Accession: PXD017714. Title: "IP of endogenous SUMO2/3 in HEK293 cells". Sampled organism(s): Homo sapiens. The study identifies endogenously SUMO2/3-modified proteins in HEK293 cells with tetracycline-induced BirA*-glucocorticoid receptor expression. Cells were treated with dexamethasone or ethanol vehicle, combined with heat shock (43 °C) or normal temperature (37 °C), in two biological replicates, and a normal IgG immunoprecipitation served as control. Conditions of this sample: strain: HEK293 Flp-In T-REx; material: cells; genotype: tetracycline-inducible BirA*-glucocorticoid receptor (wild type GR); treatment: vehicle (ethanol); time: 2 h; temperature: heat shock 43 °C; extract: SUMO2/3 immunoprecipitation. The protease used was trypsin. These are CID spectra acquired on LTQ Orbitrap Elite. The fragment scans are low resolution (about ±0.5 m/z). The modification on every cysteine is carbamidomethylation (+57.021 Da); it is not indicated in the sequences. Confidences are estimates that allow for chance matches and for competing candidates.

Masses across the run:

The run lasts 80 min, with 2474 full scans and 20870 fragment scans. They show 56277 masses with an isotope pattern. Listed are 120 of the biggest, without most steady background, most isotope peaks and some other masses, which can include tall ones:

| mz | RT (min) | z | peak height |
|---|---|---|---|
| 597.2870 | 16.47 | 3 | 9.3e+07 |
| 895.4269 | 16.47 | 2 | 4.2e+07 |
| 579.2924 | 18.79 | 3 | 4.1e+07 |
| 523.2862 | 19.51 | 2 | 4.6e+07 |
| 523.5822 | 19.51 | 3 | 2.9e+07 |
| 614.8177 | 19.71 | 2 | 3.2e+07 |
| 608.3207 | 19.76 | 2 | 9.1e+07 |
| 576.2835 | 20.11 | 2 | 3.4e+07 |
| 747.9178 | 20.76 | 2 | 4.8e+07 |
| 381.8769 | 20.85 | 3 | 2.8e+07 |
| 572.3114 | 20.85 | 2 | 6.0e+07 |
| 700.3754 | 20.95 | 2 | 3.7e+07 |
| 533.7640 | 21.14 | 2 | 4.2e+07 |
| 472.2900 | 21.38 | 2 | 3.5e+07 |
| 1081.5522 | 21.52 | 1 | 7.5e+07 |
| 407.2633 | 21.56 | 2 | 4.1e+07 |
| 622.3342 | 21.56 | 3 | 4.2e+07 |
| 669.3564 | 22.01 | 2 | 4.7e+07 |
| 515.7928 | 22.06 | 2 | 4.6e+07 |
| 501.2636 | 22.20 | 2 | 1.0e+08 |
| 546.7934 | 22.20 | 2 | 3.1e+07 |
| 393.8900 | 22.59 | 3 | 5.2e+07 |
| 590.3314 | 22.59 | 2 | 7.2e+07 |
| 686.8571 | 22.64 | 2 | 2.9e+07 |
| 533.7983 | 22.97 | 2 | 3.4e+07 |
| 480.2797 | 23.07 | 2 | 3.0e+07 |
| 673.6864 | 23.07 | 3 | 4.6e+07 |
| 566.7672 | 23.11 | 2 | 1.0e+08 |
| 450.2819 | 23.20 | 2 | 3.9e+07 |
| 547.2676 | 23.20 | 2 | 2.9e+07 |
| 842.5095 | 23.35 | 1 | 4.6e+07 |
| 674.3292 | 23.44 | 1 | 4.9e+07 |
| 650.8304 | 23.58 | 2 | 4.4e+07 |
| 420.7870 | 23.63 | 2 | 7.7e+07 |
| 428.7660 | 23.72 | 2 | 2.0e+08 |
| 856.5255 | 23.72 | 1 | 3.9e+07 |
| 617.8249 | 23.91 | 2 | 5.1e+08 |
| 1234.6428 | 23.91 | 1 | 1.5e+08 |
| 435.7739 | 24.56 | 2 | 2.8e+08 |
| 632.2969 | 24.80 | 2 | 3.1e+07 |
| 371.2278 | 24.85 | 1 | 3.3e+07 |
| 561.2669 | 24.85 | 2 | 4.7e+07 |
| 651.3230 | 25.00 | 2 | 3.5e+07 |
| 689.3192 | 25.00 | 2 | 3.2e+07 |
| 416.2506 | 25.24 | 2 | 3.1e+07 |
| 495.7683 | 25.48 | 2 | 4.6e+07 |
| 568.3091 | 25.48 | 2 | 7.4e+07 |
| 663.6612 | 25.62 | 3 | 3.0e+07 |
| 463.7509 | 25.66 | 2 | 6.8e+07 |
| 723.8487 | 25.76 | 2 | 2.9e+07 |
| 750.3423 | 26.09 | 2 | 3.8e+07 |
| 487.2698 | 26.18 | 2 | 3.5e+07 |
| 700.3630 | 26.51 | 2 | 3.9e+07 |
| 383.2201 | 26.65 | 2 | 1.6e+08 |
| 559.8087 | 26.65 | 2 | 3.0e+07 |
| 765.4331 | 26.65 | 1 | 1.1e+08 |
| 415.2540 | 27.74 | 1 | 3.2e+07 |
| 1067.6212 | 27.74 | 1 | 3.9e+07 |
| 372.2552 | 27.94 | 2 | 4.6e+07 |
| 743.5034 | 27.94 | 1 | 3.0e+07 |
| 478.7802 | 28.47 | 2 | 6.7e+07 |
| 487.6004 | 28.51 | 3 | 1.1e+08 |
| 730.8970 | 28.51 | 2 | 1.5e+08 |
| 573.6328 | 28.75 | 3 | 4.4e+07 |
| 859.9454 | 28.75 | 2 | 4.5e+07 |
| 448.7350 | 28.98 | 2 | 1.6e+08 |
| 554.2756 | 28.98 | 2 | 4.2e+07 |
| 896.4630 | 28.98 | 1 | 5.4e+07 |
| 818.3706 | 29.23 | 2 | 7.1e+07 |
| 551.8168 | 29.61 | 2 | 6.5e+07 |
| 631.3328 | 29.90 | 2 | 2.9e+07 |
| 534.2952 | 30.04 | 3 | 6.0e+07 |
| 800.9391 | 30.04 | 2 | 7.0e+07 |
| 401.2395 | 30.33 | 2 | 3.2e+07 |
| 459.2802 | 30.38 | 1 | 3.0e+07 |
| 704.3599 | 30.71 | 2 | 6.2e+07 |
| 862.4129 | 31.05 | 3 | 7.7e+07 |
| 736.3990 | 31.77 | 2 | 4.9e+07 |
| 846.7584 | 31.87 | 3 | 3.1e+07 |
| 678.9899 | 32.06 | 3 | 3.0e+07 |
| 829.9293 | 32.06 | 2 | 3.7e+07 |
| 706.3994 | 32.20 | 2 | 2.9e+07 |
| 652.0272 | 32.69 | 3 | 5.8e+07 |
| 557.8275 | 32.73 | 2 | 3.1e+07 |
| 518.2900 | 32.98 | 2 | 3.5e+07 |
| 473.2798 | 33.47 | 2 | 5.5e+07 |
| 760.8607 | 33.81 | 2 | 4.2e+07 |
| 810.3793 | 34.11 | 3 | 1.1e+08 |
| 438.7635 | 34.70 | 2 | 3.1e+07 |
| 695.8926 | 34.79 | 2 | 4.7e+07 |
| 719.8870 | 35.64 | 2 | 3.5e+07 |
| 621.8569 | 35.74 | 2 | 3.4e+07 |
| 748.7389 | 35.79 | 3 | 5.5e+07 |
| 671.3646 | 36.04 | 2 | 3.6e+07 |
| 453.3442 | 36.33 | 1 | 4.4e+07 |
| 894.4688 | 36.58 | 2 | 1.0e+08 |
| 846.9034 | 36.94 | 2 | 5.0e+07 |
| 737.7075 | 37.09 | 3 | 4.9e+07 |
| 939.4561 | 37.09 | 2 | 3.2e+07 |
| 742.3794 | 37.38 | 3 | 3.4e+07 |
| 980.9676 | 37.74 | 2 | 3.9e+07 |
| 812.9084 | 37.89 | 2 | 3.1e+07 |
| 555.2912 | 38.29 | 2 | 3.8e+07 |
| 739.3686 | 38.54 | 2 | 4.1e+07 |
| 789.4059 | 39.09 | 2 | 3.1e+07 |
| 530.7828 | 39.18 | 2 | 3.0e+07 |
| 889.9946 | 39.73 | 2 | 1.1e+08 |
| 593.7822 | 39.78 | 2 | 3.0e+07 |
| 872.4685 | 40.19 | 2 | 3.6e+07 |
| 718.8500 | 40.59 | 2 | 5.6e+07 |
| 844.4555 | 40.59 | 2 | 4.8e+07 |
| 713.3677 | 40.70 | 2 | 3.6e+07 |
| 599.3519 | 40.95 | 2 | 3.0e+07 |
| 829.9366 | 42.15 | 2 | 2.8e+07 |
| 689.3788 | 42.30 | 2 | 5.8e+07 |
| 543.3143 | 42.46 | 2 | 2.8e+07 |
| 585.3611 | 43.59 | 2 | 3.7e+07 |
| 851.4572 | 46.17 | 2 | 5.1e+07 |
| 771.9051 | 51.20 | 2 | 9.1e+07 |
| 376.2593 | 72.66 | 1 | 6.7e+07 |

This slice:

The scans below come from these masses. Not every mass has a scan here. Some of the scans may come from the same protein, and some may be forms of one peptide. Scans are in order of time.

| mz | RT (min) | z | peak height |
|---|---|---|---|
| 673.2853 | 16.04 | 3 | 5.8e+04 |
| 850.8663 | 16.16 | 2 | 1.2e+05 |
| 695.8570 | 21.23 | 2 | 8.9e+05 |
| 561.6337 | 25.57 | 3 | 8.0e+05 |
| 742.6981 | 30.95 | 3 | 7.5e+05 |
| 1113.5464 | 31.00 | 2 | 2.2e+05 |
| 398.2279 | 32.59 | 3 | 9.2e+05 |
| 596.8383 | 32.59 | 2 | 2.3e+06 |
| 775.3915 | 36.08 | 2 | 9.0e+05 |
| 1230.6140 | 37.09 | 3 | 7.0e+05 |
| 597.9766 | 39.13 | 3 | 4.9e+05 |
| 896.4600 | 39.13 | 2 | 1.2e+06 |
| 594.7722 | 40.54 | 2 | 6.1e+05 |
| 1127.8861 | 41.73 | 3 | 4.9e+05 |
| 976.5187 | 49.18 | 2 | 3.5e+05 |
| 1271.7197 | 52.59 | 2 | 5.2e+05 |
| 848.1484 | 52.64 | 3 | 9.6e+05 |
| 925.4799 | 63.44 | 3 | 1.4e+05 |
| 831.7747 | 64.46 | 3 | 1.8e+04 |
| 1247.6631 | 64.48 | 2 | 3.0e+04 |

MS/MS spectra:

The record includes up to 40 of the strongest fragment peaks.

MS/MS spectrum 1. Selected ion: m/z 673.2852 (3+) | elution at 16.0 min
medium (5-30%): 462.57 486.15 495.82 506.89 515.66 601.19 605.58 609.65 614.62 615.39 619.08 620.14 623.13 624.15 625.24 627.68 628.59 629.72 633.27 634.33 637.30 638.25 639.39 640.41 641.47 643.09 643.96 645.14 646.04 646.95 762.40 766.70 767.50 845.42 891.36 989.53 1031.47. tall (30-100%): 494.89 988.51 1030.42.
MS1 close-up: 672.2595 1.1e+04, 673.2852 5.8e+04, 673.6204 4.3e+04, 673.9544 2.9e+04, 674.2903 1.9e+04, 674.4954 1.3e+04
Fragment assignments: 486.15 [y4]; 633.27 [y5 +M[+15.9949]]; 762.40 [y6 +E]; 891.36 [y7 +E]; 988.51 [y8 +P]; 494.89 [y8++]; 845.42 [b9]; 1030.42 [b12 +GGA]; 515.66 [b12++]; 766.70 [b16++]; 506.89 [b12-H2O++]; 989.53 [y8 isotope]; 1031.47 [b12 isotope]
Suggested sequence: DKDGDGEGAGGAPEEM[+15.9949]PVDR, probability 0.90
From: Retinoic acid receptor RXR-beta (RXRB, P28702)

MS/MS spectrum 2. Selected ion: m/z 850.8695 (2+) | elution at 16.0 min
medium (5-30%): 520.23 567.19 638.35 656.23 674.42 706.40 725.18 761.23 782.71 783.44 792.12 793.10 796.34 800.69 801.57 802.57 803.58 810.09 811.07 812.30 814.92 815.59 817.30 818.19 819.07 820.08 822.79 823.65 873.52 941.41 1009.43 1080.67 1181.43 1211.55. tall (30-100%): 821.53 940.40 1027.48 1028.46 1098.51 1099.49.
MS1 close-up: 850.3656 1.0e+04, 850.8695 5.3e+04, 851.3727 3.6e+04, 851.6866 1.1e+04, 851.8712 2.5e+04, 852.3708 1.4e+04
Fragment assignments: 520.23 [y5]; 706.40 [y7 +GE]; 940.40 [y9 +SM[+15.9949]]; 1027.48 [y10 +S]; 1098.51 [y11 +A]; 1211.55 [y12 +L]; 674.42 [b7]; 761.23 [b8 +S]; 1181.43 [b12]; 1009.43 [y10-H2O]; 656.23 [b7-H2O]; 941.41 [y9 isotope]; 1028.46 [y10 isotope]; 1099.49 [y11 isotope]
Suggested sequence: GEDSTLASSM[+15.9949]GEATNSK, probability 0.90
From: Helicase ARIP4 (RAD54L2, Q9Y4B4)

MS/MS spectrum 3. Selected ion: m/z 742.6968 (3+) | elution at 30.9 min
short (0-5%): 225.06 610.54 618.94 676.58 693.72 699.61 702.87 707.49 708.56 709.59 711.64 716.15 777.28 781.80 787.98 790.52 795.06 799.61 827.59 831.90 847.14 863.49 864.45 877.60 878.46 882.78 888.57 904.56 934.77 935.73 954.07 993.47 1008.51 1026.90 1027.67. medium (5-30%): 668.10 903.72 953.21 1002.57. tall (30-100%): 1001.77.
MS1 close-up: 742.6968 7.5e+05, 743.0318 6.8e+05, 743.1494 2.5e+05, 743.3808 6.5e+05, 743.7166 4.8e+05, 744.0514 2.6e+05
Fragment assignments: 618.94 [y9++]; 847.14 [y13++]; 903.72 [y14++ +I]; 1001.77 [y16++ +PV]; 225.06 [b2 +SH]; 888.57 [b15++]
Suggested sequence: SHPVIIDLDEEDRQQEFR, probability 0.99
From: Helicase ARIP4 (RAD54L2, Q9Y4B4)

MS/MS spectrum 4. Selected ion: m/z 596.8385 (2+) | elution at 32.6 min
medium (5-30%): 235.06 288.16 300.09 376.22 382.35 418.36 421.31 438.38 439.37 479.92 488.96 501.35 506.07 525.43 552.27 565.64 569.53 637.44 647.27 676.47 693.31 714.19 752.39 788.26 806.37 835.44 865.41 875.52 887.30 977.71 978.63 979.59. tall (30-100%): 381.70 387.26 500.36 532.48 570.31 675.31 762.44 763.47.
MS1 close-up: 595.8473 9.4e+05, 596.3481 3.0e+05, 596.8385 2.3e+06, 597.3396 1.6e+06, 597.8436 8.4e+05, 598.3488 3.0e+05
Fragment assignments: 288.16 [y2 +LR]; 387.26 [y3 +V]; 500.36 [y4 +I]; 977.71 [y8]; 693.31 [b6]; 806.37 [b7 +I]; 675.31 [b6-H2O]; 788.26 [b7-H2O]; 501.35 [y4 isotope]; 676.47 [b6-H2O isotope]
Suggested sequence: KSDFSQIVLR, probability 0.99
From: Sodium/nucleoside cotransporter 1 (SLC28A1, O00337)

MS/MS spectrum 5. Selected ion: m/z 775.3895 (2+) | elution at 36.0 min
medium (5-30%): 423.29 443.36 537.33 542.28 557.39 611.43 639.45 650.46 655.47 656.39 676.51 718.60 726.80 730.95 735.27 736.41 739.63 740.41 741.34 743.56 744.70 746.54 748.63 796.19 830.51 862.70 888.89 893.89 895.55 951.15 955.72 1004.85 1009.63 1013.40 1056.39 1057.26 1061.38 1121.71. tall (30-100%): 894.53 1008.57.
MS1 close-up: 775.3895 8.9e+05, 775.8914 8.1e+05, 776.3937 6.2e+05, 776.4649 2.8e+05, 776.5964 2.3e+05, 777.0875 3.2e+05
Fragment assignments: 423.29 [y3 +FTR]; 537.33 [y4 +N]; 650.46 [y5 +L]; 894.53 [y7 +PM[+15.9949]]; 1008.57 [y8 +N]; 1121.71 [y9 +L]; 676.51 [y11++ +DD]; 542.28 [b5]; 656.39 [b6 +N]; 1013.40 [b9 +PM[+15.9949]L]; 639.45 [b6-NH3]; 895.55 [y7 isotope]; 1009.63 [y8 isotope]
Suggested sequence: VVDDLNPM[+15.9949]LNFTR, probability 0.99
From: Helicase ARIP4 (RAD54L2, Q9Y4B4)

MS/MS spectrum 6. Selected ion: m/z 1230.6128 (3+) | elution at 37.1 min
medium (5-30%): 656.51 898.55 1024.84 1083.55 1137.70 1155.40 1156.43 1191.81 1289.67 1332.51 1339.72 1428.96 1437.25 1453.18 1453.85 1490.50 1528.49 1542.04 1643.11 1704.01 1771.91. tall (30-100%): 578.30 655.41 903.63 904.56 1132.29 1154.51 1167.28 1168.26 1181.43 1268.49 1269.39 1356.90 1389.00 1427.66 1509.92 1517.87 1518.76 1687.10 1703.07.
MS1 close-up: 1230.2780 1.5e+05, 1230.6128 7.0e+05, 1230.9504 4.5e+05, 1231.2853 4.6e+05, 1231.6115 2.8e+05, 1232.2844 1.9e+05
Fragment assignments: 655.41 [y6]; 898.55 [y8 +NE]; 1154.51 [y10 +QQ]; 1356.90 [y12 +SD]; 1427.66 [y13 +A]; 1703.07 [y31++]; 578.30 [b5]; 903.63 [b8 +PLD]; 1289.67 [b11 +WAE]; 1167.28 [b21++]; 1268.49 [b23++ +SD]; 1332.51 [b24++ +Q]; 1453.18 [b26++ +QN]; 1517.87 [b27++ +E]; 1687.10 [b30++ +PQL]; 1137.70 [y10-NH3]; 1339.72 [y12-NH3]; 1191.81 [y22-H2O++]; 1771.91 [y16 or b32++]; 904.56 [b8 isotope]; 1155.40 [y10 isotope]
Suggested sequence: RKPPVPLDWAEVQSQGEETNASDQQNEPQLGLK at M+1, probability 0.80; RKPPVPLDWAEVQSQ[+0.9840]GEETNASDQQNEPQLGLK, probability 0.05
From: SUMO-activating enzyme subunit 2 (UBA2, Q9UBT2)

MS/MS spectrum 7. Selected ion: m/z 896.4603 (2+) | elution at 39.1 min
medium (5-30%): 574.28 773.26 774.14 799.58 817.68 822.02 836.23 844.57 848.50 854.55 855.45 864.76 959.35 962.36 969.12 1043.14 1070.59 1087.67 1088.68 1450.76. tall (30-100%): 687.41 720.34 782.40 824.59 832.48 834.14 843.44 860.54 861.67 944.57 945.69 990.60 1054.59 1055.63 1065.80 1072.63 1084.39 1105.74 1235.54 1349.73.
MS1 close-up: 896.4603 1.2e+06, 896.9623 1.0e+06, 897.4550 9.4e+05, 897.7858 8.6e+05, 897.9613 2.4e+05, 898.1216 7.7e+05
Fragment assignments: 574.28 [y5]; 687.41 [y6 +L]; 843.44 [y8 +GV]; 944.57 [y9 +T]; 1072.63 [y10 +Q]; 1235.54 [y11 +Y]; 1349.73 [y12 +N]; 1450.76 [y13 +T]; 782.40 [y14++ +L]; 720.34 [b6]; 848.50 [b7 +Q]; 1105.74 [b10 +TGV]; 1087.67 [b10-H2O]; 844.57 [y8 isotope]; 945.69 [y9 isotope]
Suggested sequence: DLLTNYQTGVLENSPK, probability 0.99
From: Helicase ARIP4 (RAD54L2, Q9Y4B4)

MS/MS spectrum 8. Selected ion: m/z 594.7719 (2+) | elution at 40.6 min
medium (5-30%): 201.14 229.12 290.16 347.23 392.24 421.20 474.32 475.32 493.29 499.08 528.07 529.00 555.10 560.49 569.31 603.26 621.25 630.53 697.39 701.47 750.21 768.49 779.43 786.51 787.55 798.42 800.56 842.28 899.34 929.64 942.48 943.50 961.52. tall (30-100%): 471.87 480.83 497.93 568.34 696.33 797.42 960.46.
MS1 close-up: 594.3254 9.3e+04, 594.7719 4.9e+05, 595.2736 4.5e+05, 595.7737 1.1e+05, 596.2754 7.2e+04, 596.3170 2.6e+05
Fragment assignments: 290.16 [y2 +DR]; 421.20 [y3 +M]; 568.34 [y4 +F]; 696.33 [y5 +Q]; 797.42 [y6 +T]; 960.46 [y7 +Y]; 480.83 [y7++]; 229.12 [b2 +DL]; 392.24 [b3 +Y]; 493.29 [b4 +T]; 621.25 [b5 +Q]; 768.49 [b6 +F]; 899.34 [b7 +M]; 779.43 [y6-H2O]; 942.48 [y7-H2O]; 471.87 [y7-H2O++]; 475.32 [b4-H2O]; 603.26 [b5-H2O]; 201.14 [a2]; 569.31 [y4 isotope]; 697.39 [y5 isotope]; 798.42 [y6 isotope]; 961.52 [y7 isotope]
Suggested sequence: DLYTQFMDR, probability 0.99
From: Helicase ARIP4 (RAD54L2, Q9Y4B4)

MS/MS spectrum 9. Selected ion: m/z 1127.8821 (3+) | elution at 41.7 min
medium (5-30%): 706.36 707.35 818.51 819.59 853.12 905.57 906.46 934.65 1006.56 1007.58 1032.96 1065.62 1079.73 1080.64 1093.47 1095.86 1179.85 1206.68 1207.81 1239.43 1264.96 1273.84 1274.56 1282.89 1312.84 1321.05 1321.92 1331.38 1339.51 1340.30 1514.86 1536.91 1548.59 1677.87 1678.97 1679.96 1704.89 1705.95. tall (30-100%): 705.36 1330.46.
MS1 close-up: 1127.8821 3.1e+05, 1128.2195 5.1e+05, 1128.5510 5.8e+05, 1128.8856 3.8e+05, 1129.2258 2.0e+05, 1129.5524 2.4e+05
Fragment assignments: 705.36 [y6]; 818.51 [y7 +I]; 905.57 [y8 +S]; 1006.56 [y9 +T]; 1206.68 [y11 +SL]; 1536.91 [y14 +SDQ]; 1704.89 [y16 +PA]; 853.12 [y16++]; 934.65 [y17++ +Y]; 1065.62 [y28+++]; 1514.86 [b13]; 1677.87 [b14 +Y]; 1239.43 [b22++]; 1282.89 [b23++ +S]; 1339.51 [b24++ +I]; 1079.73 [b19-H2O++]; 1179.85 [b21-H2O++]; 1273.84 [b23-H2O++]; 1330.46 [b24-H2O++]; 706.36 [y6 isotope]; 819.59 [y7 isotope]; 906.46 [y8 isotope]; 1007.58 [y9 isotope]; 1207.81 [y11 isotope]; 1678.97 [b14 isotope]; 1705.95 [y16 isotope]
Suggested sequence: TSVPYTRPSYAQYYPASDQSLTSIPAFSQR, probability 0.90
From: Helicase ARIP4 (RAD54L2, Q9Y4B4)

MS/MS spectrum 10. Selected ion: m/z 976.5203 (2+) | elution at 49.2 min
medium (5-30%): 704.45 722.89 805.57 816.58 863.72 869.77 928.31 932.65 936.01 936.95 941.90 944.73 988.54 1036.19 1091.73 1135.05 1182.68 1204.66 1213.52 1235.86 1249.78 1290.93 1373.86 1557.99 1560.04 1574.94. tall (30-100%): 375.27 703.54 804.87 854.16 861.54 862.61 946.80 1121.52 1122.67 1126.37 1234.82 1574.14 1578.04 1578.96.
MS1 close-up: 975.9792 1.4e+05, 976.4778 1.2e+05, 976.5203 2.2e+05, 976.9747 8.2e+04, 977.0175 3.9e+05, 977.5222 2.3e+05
Fragment assignments: 375.27 [y3 +PMK]; 703.54 [y7]; 804.87 [y8 +T]; 861.54 [y9 +G]; 1121.52 [y11 +FL]; 1234.82 [y12 +I]; 1574.14 [y15 +PEI]; 1091.73 [b9]; 1249.78 [b11 +GT]; 1578.04 [b15]; 1560.04 [b15-H2O]; 704.45 [y7 isotope]; 862.61 [y9 isotope]; 1122.67 [y11 isotope]; 1235.86 [y12 isotope]; 1574.94 [y15 isotope]; 1578.96 [b15 isotope]
Suggested sequence: SQYPEIIFLGTGSAIPMK, probability 0.65
From: Zinc phosphodiesterase ELAC protein 2 (ELAC2, Q9BQ52), if the peptide is right

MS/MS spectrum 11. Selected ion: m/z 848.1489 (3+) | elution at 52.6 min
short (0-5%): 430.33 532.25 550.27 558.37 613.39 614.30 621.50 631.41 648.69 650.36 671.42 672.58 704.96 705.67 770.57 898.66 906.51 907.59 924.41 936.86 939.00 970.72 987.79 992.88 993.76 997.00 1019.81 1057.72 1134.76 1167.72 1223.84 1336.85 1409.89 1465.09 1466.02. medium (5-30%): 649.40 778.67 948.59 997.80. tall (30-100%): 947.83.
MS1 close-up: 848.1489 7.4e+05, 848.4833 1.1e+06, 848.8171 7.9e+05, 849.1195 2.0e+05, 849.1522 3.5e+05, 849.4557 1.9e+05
Fragment assignments: 430.33 [y4]; 558.37 [y5 +Q]; 671.42 [y6 +L]; 770.57 [y7 +V]; 704.96 [y13++]; 778.67 [y14++ +F]; 947.83 [y17++ +PIQ]; 997.00 [y18++ +V]; 550.27 [b5]; 649.40 [b6 +V]; 532.25 [b5-H2O]; 631.41 [b6-H2O]; 650.36 [b6 isotope]; 672.58 [y6 isotope]
Suggested sequence: VSSYLVPIQFPVNQSLVLQPSVK, probability 0.90
From: Forkhead box protein M1 (FOXM1, Q08050)

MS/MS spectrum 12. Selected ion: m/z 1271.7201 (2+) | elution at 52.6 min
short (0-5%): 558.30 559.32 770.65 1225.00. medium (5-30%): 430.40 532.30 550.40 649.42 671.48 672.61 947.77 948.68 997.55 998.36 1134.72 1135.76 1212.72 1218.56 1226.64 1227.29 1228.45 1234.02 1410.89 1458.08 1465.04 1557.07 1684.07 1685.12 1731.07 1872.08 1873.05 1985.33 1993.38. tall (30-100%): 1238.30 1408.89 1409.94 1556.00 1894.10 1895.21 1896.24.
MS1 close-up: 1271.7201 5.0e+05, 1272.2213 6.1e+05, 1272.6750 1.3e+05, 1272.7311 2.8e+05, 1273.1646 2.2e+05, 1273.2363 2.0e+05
The same neutral mass as scan 11, in a different charge state and at about the same time. Shared peaks include that scan's b5, b6, y4, y5, y6, y7 and y17++.
Fragment assignments: 430.40 [y4]; 558.30 [y5 +Q]; 671.48 [y6 +L]; 770.65 [y7 +V]; 1212.72 [y11]; 1408.89 [y13 +PV]; 1556.00 [y14 +F]; 1684.07 [y15 +Q]; 1894.10 [y17 +PI]; 947.77 [y17++]; 1993.38 [y18 +V]; 997.55 [y18++]; 550.40 [b5]; 649.42 [b6 +V]; 1134.72 [b10]; 1872.08 [b17]; 1985.33 [b18 +L]; 532.30 [b5-H2O]; 672.61 [y6 isotope]; 1135.76 [b10 isotope]; 1409.94 [y13 isotope]; 1557.07 [y14 isotope]; 1685.12 [y15 isotope]; 1873.05 [b17 isotope]; 1895.21 [y17 isotope]
Suggested sequence: VSSYLVPIQFPVNQSLVLQPSVK, probability 0.90
From: Forkhead box protein M1 (FOXM1, Q08050)

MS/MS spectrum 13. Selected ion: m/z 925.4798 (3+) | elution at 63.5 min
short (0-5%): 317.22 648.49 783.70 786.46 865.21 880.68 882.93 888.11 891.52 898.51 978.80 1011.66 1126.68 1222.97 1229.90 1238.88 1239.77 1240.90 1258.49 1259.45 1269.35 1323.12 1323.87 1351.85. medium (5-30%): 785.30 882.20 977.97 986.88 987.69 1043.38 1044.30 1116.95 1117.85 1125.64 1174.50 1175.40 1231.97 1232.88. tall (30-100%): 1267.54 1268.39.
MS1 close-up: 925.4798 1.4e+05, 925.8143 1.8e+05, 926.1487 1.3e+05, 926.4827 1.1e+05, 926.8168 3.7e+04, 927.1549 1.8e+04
Fragment assignments: 317.22 [y3 +LGK]; 648.49 [y6 +SED]; 898.51 [y8 +LH]; 1011.66 [y9 +I]; 1125.64 [y10 +N]; 1238.88 [y11 +I]; 1351.85 [y12 +L]; 783.70 [y14++ +TL]; 865.21 [y15++ +Y]; 1043.38 [y18++ +LQD]; 1116.95 [y19++ +F]; 1174.50 [y20++ +D]; 1231.97 [y21++ +D]; 1267.54 [y22++ +A]; 888.11 [y23+++ +Q]; 1229.90 [b21++]; 986.88 [y17++ or b17-H2O++]; 1126.68 [y10 isotope]
Suggested sequence: LQADDFLQDYTLLINILHSEDLGK, probability 0.99
From: SUMO-activating enzyme subunit 2 (UBA2, Q9UBT2)

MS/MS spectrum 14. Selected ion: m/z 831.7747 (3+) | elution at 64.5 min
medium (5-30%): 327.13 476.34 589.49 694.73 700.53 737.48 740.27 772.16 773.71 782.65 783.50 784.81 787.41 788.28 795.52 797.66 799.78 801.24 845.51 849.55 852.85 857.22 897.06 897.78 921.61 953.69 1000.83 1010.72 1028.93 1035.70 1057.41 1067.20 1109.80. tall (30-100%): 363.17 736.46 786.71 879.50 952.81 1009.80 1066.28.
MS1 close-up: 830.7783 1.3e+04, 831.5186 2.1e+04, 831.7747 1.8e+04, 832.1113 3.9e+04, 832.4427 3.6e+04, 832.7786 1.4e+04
Fragment assignments: 363.17 [y3 +STR]; 476.34 [y4 +L]; 589.49 [y5 +L]; 736.46 [y6 +F]; 849.55 [y7 +L]; 1035.70 [y8 +W]; 845.51 [b7]; 879.50 [b15++]; 952.81 [b16++ +F]; 1009.80 [b17++ +L]; 1066.28 [b18++ +L]; 1109.80 [b19++ +S]; 737.48 [y6 isotope]
Suggested sequence: LINQFNDPSNLTTWLFLLSTR, probability 0.90
From: Helicase ARIP4 (RAD54L2, Q9Y4B4)

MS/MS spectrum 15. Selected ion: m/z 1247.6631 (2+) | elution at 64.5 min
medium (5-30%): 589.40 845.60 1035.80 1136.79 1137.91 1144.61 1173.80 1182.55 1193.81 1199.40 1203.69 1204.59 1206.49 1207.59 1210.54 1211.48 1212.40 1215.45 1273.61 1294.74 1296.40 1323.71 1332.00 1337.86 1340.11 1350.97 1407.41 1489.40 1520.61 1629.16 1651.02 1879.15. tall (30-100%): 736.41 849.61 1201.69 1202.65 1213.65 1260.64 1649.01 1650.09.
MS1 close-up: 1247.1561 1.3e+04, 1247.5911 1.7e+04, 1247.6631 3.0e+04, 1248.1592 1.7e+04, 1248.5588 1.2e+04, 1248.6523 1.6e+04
Fragment assignments: 589.40 [y5]; 736.41 [y6 +F]; 849.61 [y7 +L]; 1035.80 [y8 +W]; 1136.79 [y9 +T]; 1350.97 [y11 +LT]; 1649.01 [y14 +PSN]; 845.60 [b7]; 1650.09 [y14 isotope]
Suggested sequence: LINQFNDPSNLTTWLFLLSTR at M+1, probability 0.75; LINQFNDPSN[+0.9840]LTTWLFLLSTR, probability 0.15
From: Helicase ARIP4 (RAD54L2, Q9Y4B4)

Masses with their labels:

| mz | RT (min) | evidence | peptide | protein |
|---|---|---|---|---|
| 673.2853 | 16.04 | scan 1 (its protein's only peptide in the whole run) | DKDGDGEGAGGAPEEM[+15.9949]PVDR | RXRB (rests on one peptide) |
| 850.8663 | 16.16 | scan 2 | GEDSTLASSM[+15.9949]GEATNSK | RAD54L2 |
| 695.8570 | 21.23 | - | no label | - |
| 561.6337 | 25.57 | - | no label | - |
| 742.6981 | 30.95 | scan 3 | SHPVIIDLDEEDRQQEFR | RAD54L2 |
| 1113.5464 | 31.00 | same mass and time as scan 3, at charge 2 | SHPVIIDLDEEDRQQEFR | RAD54L2 |
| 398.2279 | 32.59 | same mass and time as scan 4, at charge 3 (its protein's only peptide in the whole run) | KSDFSQIVLR | SLC28A1 (rests on one peptide) |
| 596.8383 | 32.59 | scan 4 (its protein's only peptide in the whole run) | KSDFSQIVLR | SLC28A1 (rests on one peptide) |
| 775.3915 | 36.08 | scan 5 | VVDDLNPM[+15.9949]LNFTR | RAD54L2 |
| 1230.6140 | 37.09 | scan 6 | RKPPVPLDWAEVQSQGEETNASDQQNEPQLGLK at M+1 (modification uncertain) | UBA2 |
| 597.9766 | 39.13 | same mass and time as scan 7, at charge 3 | DLLTNYQTGVLENSPK | RAD54L2 |
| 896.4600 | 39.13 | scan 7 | DLLTNYQTGVLENSPK | RAD54L2 |
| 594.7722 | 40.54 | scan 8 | DLYTQFMDR | RAD54L2 |
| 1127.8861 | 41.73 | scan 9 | TSVPYTRPSYAQYYPASDQSLTSIPAFSQR | RAD54L2 |
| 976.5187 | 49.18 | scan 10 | SQYPEIIFLGTGSAIPMK (uncertain) | ELAC2, if the peptide is right |
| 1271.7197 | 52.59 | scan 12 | VSSYLVPIQFPVNQSLVLQPSVK | FOXM1 |
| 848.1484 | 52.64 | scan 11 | VSSYLVPIQFPVNQSLVLQPSVK | FOXM1 |
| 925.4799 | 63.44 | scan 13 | LQADDFLQDYTLLINILHSEDLGK | UBA2 |
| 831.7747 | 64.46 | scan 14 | LINQFNDPSNLTTWLFLLSTR | RAD54L2 |
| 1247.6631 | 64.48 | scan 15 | LINQFNDPSNLTTWLFLLSTR at M+1 (uncertain) | RAD54L2 |

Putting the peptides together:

- Scans 2, 3, 5, 7, 8, 9, 14 and 15: 7 peptides of Helicase ARIP4 (RAD54L2, Q9Y4B4). These scans cover residues 428-445, 589-597, 666-682, 707-722, 797-817, 888-900 and 978-1007 of its 1467 residues.
- Scans 6 and 13: 2 peptides of SUMO-activating enzyme subunit 2 (UBA2, Q9UBT2). These scans cover residues 276-308 and 517-540 of its 640 residues.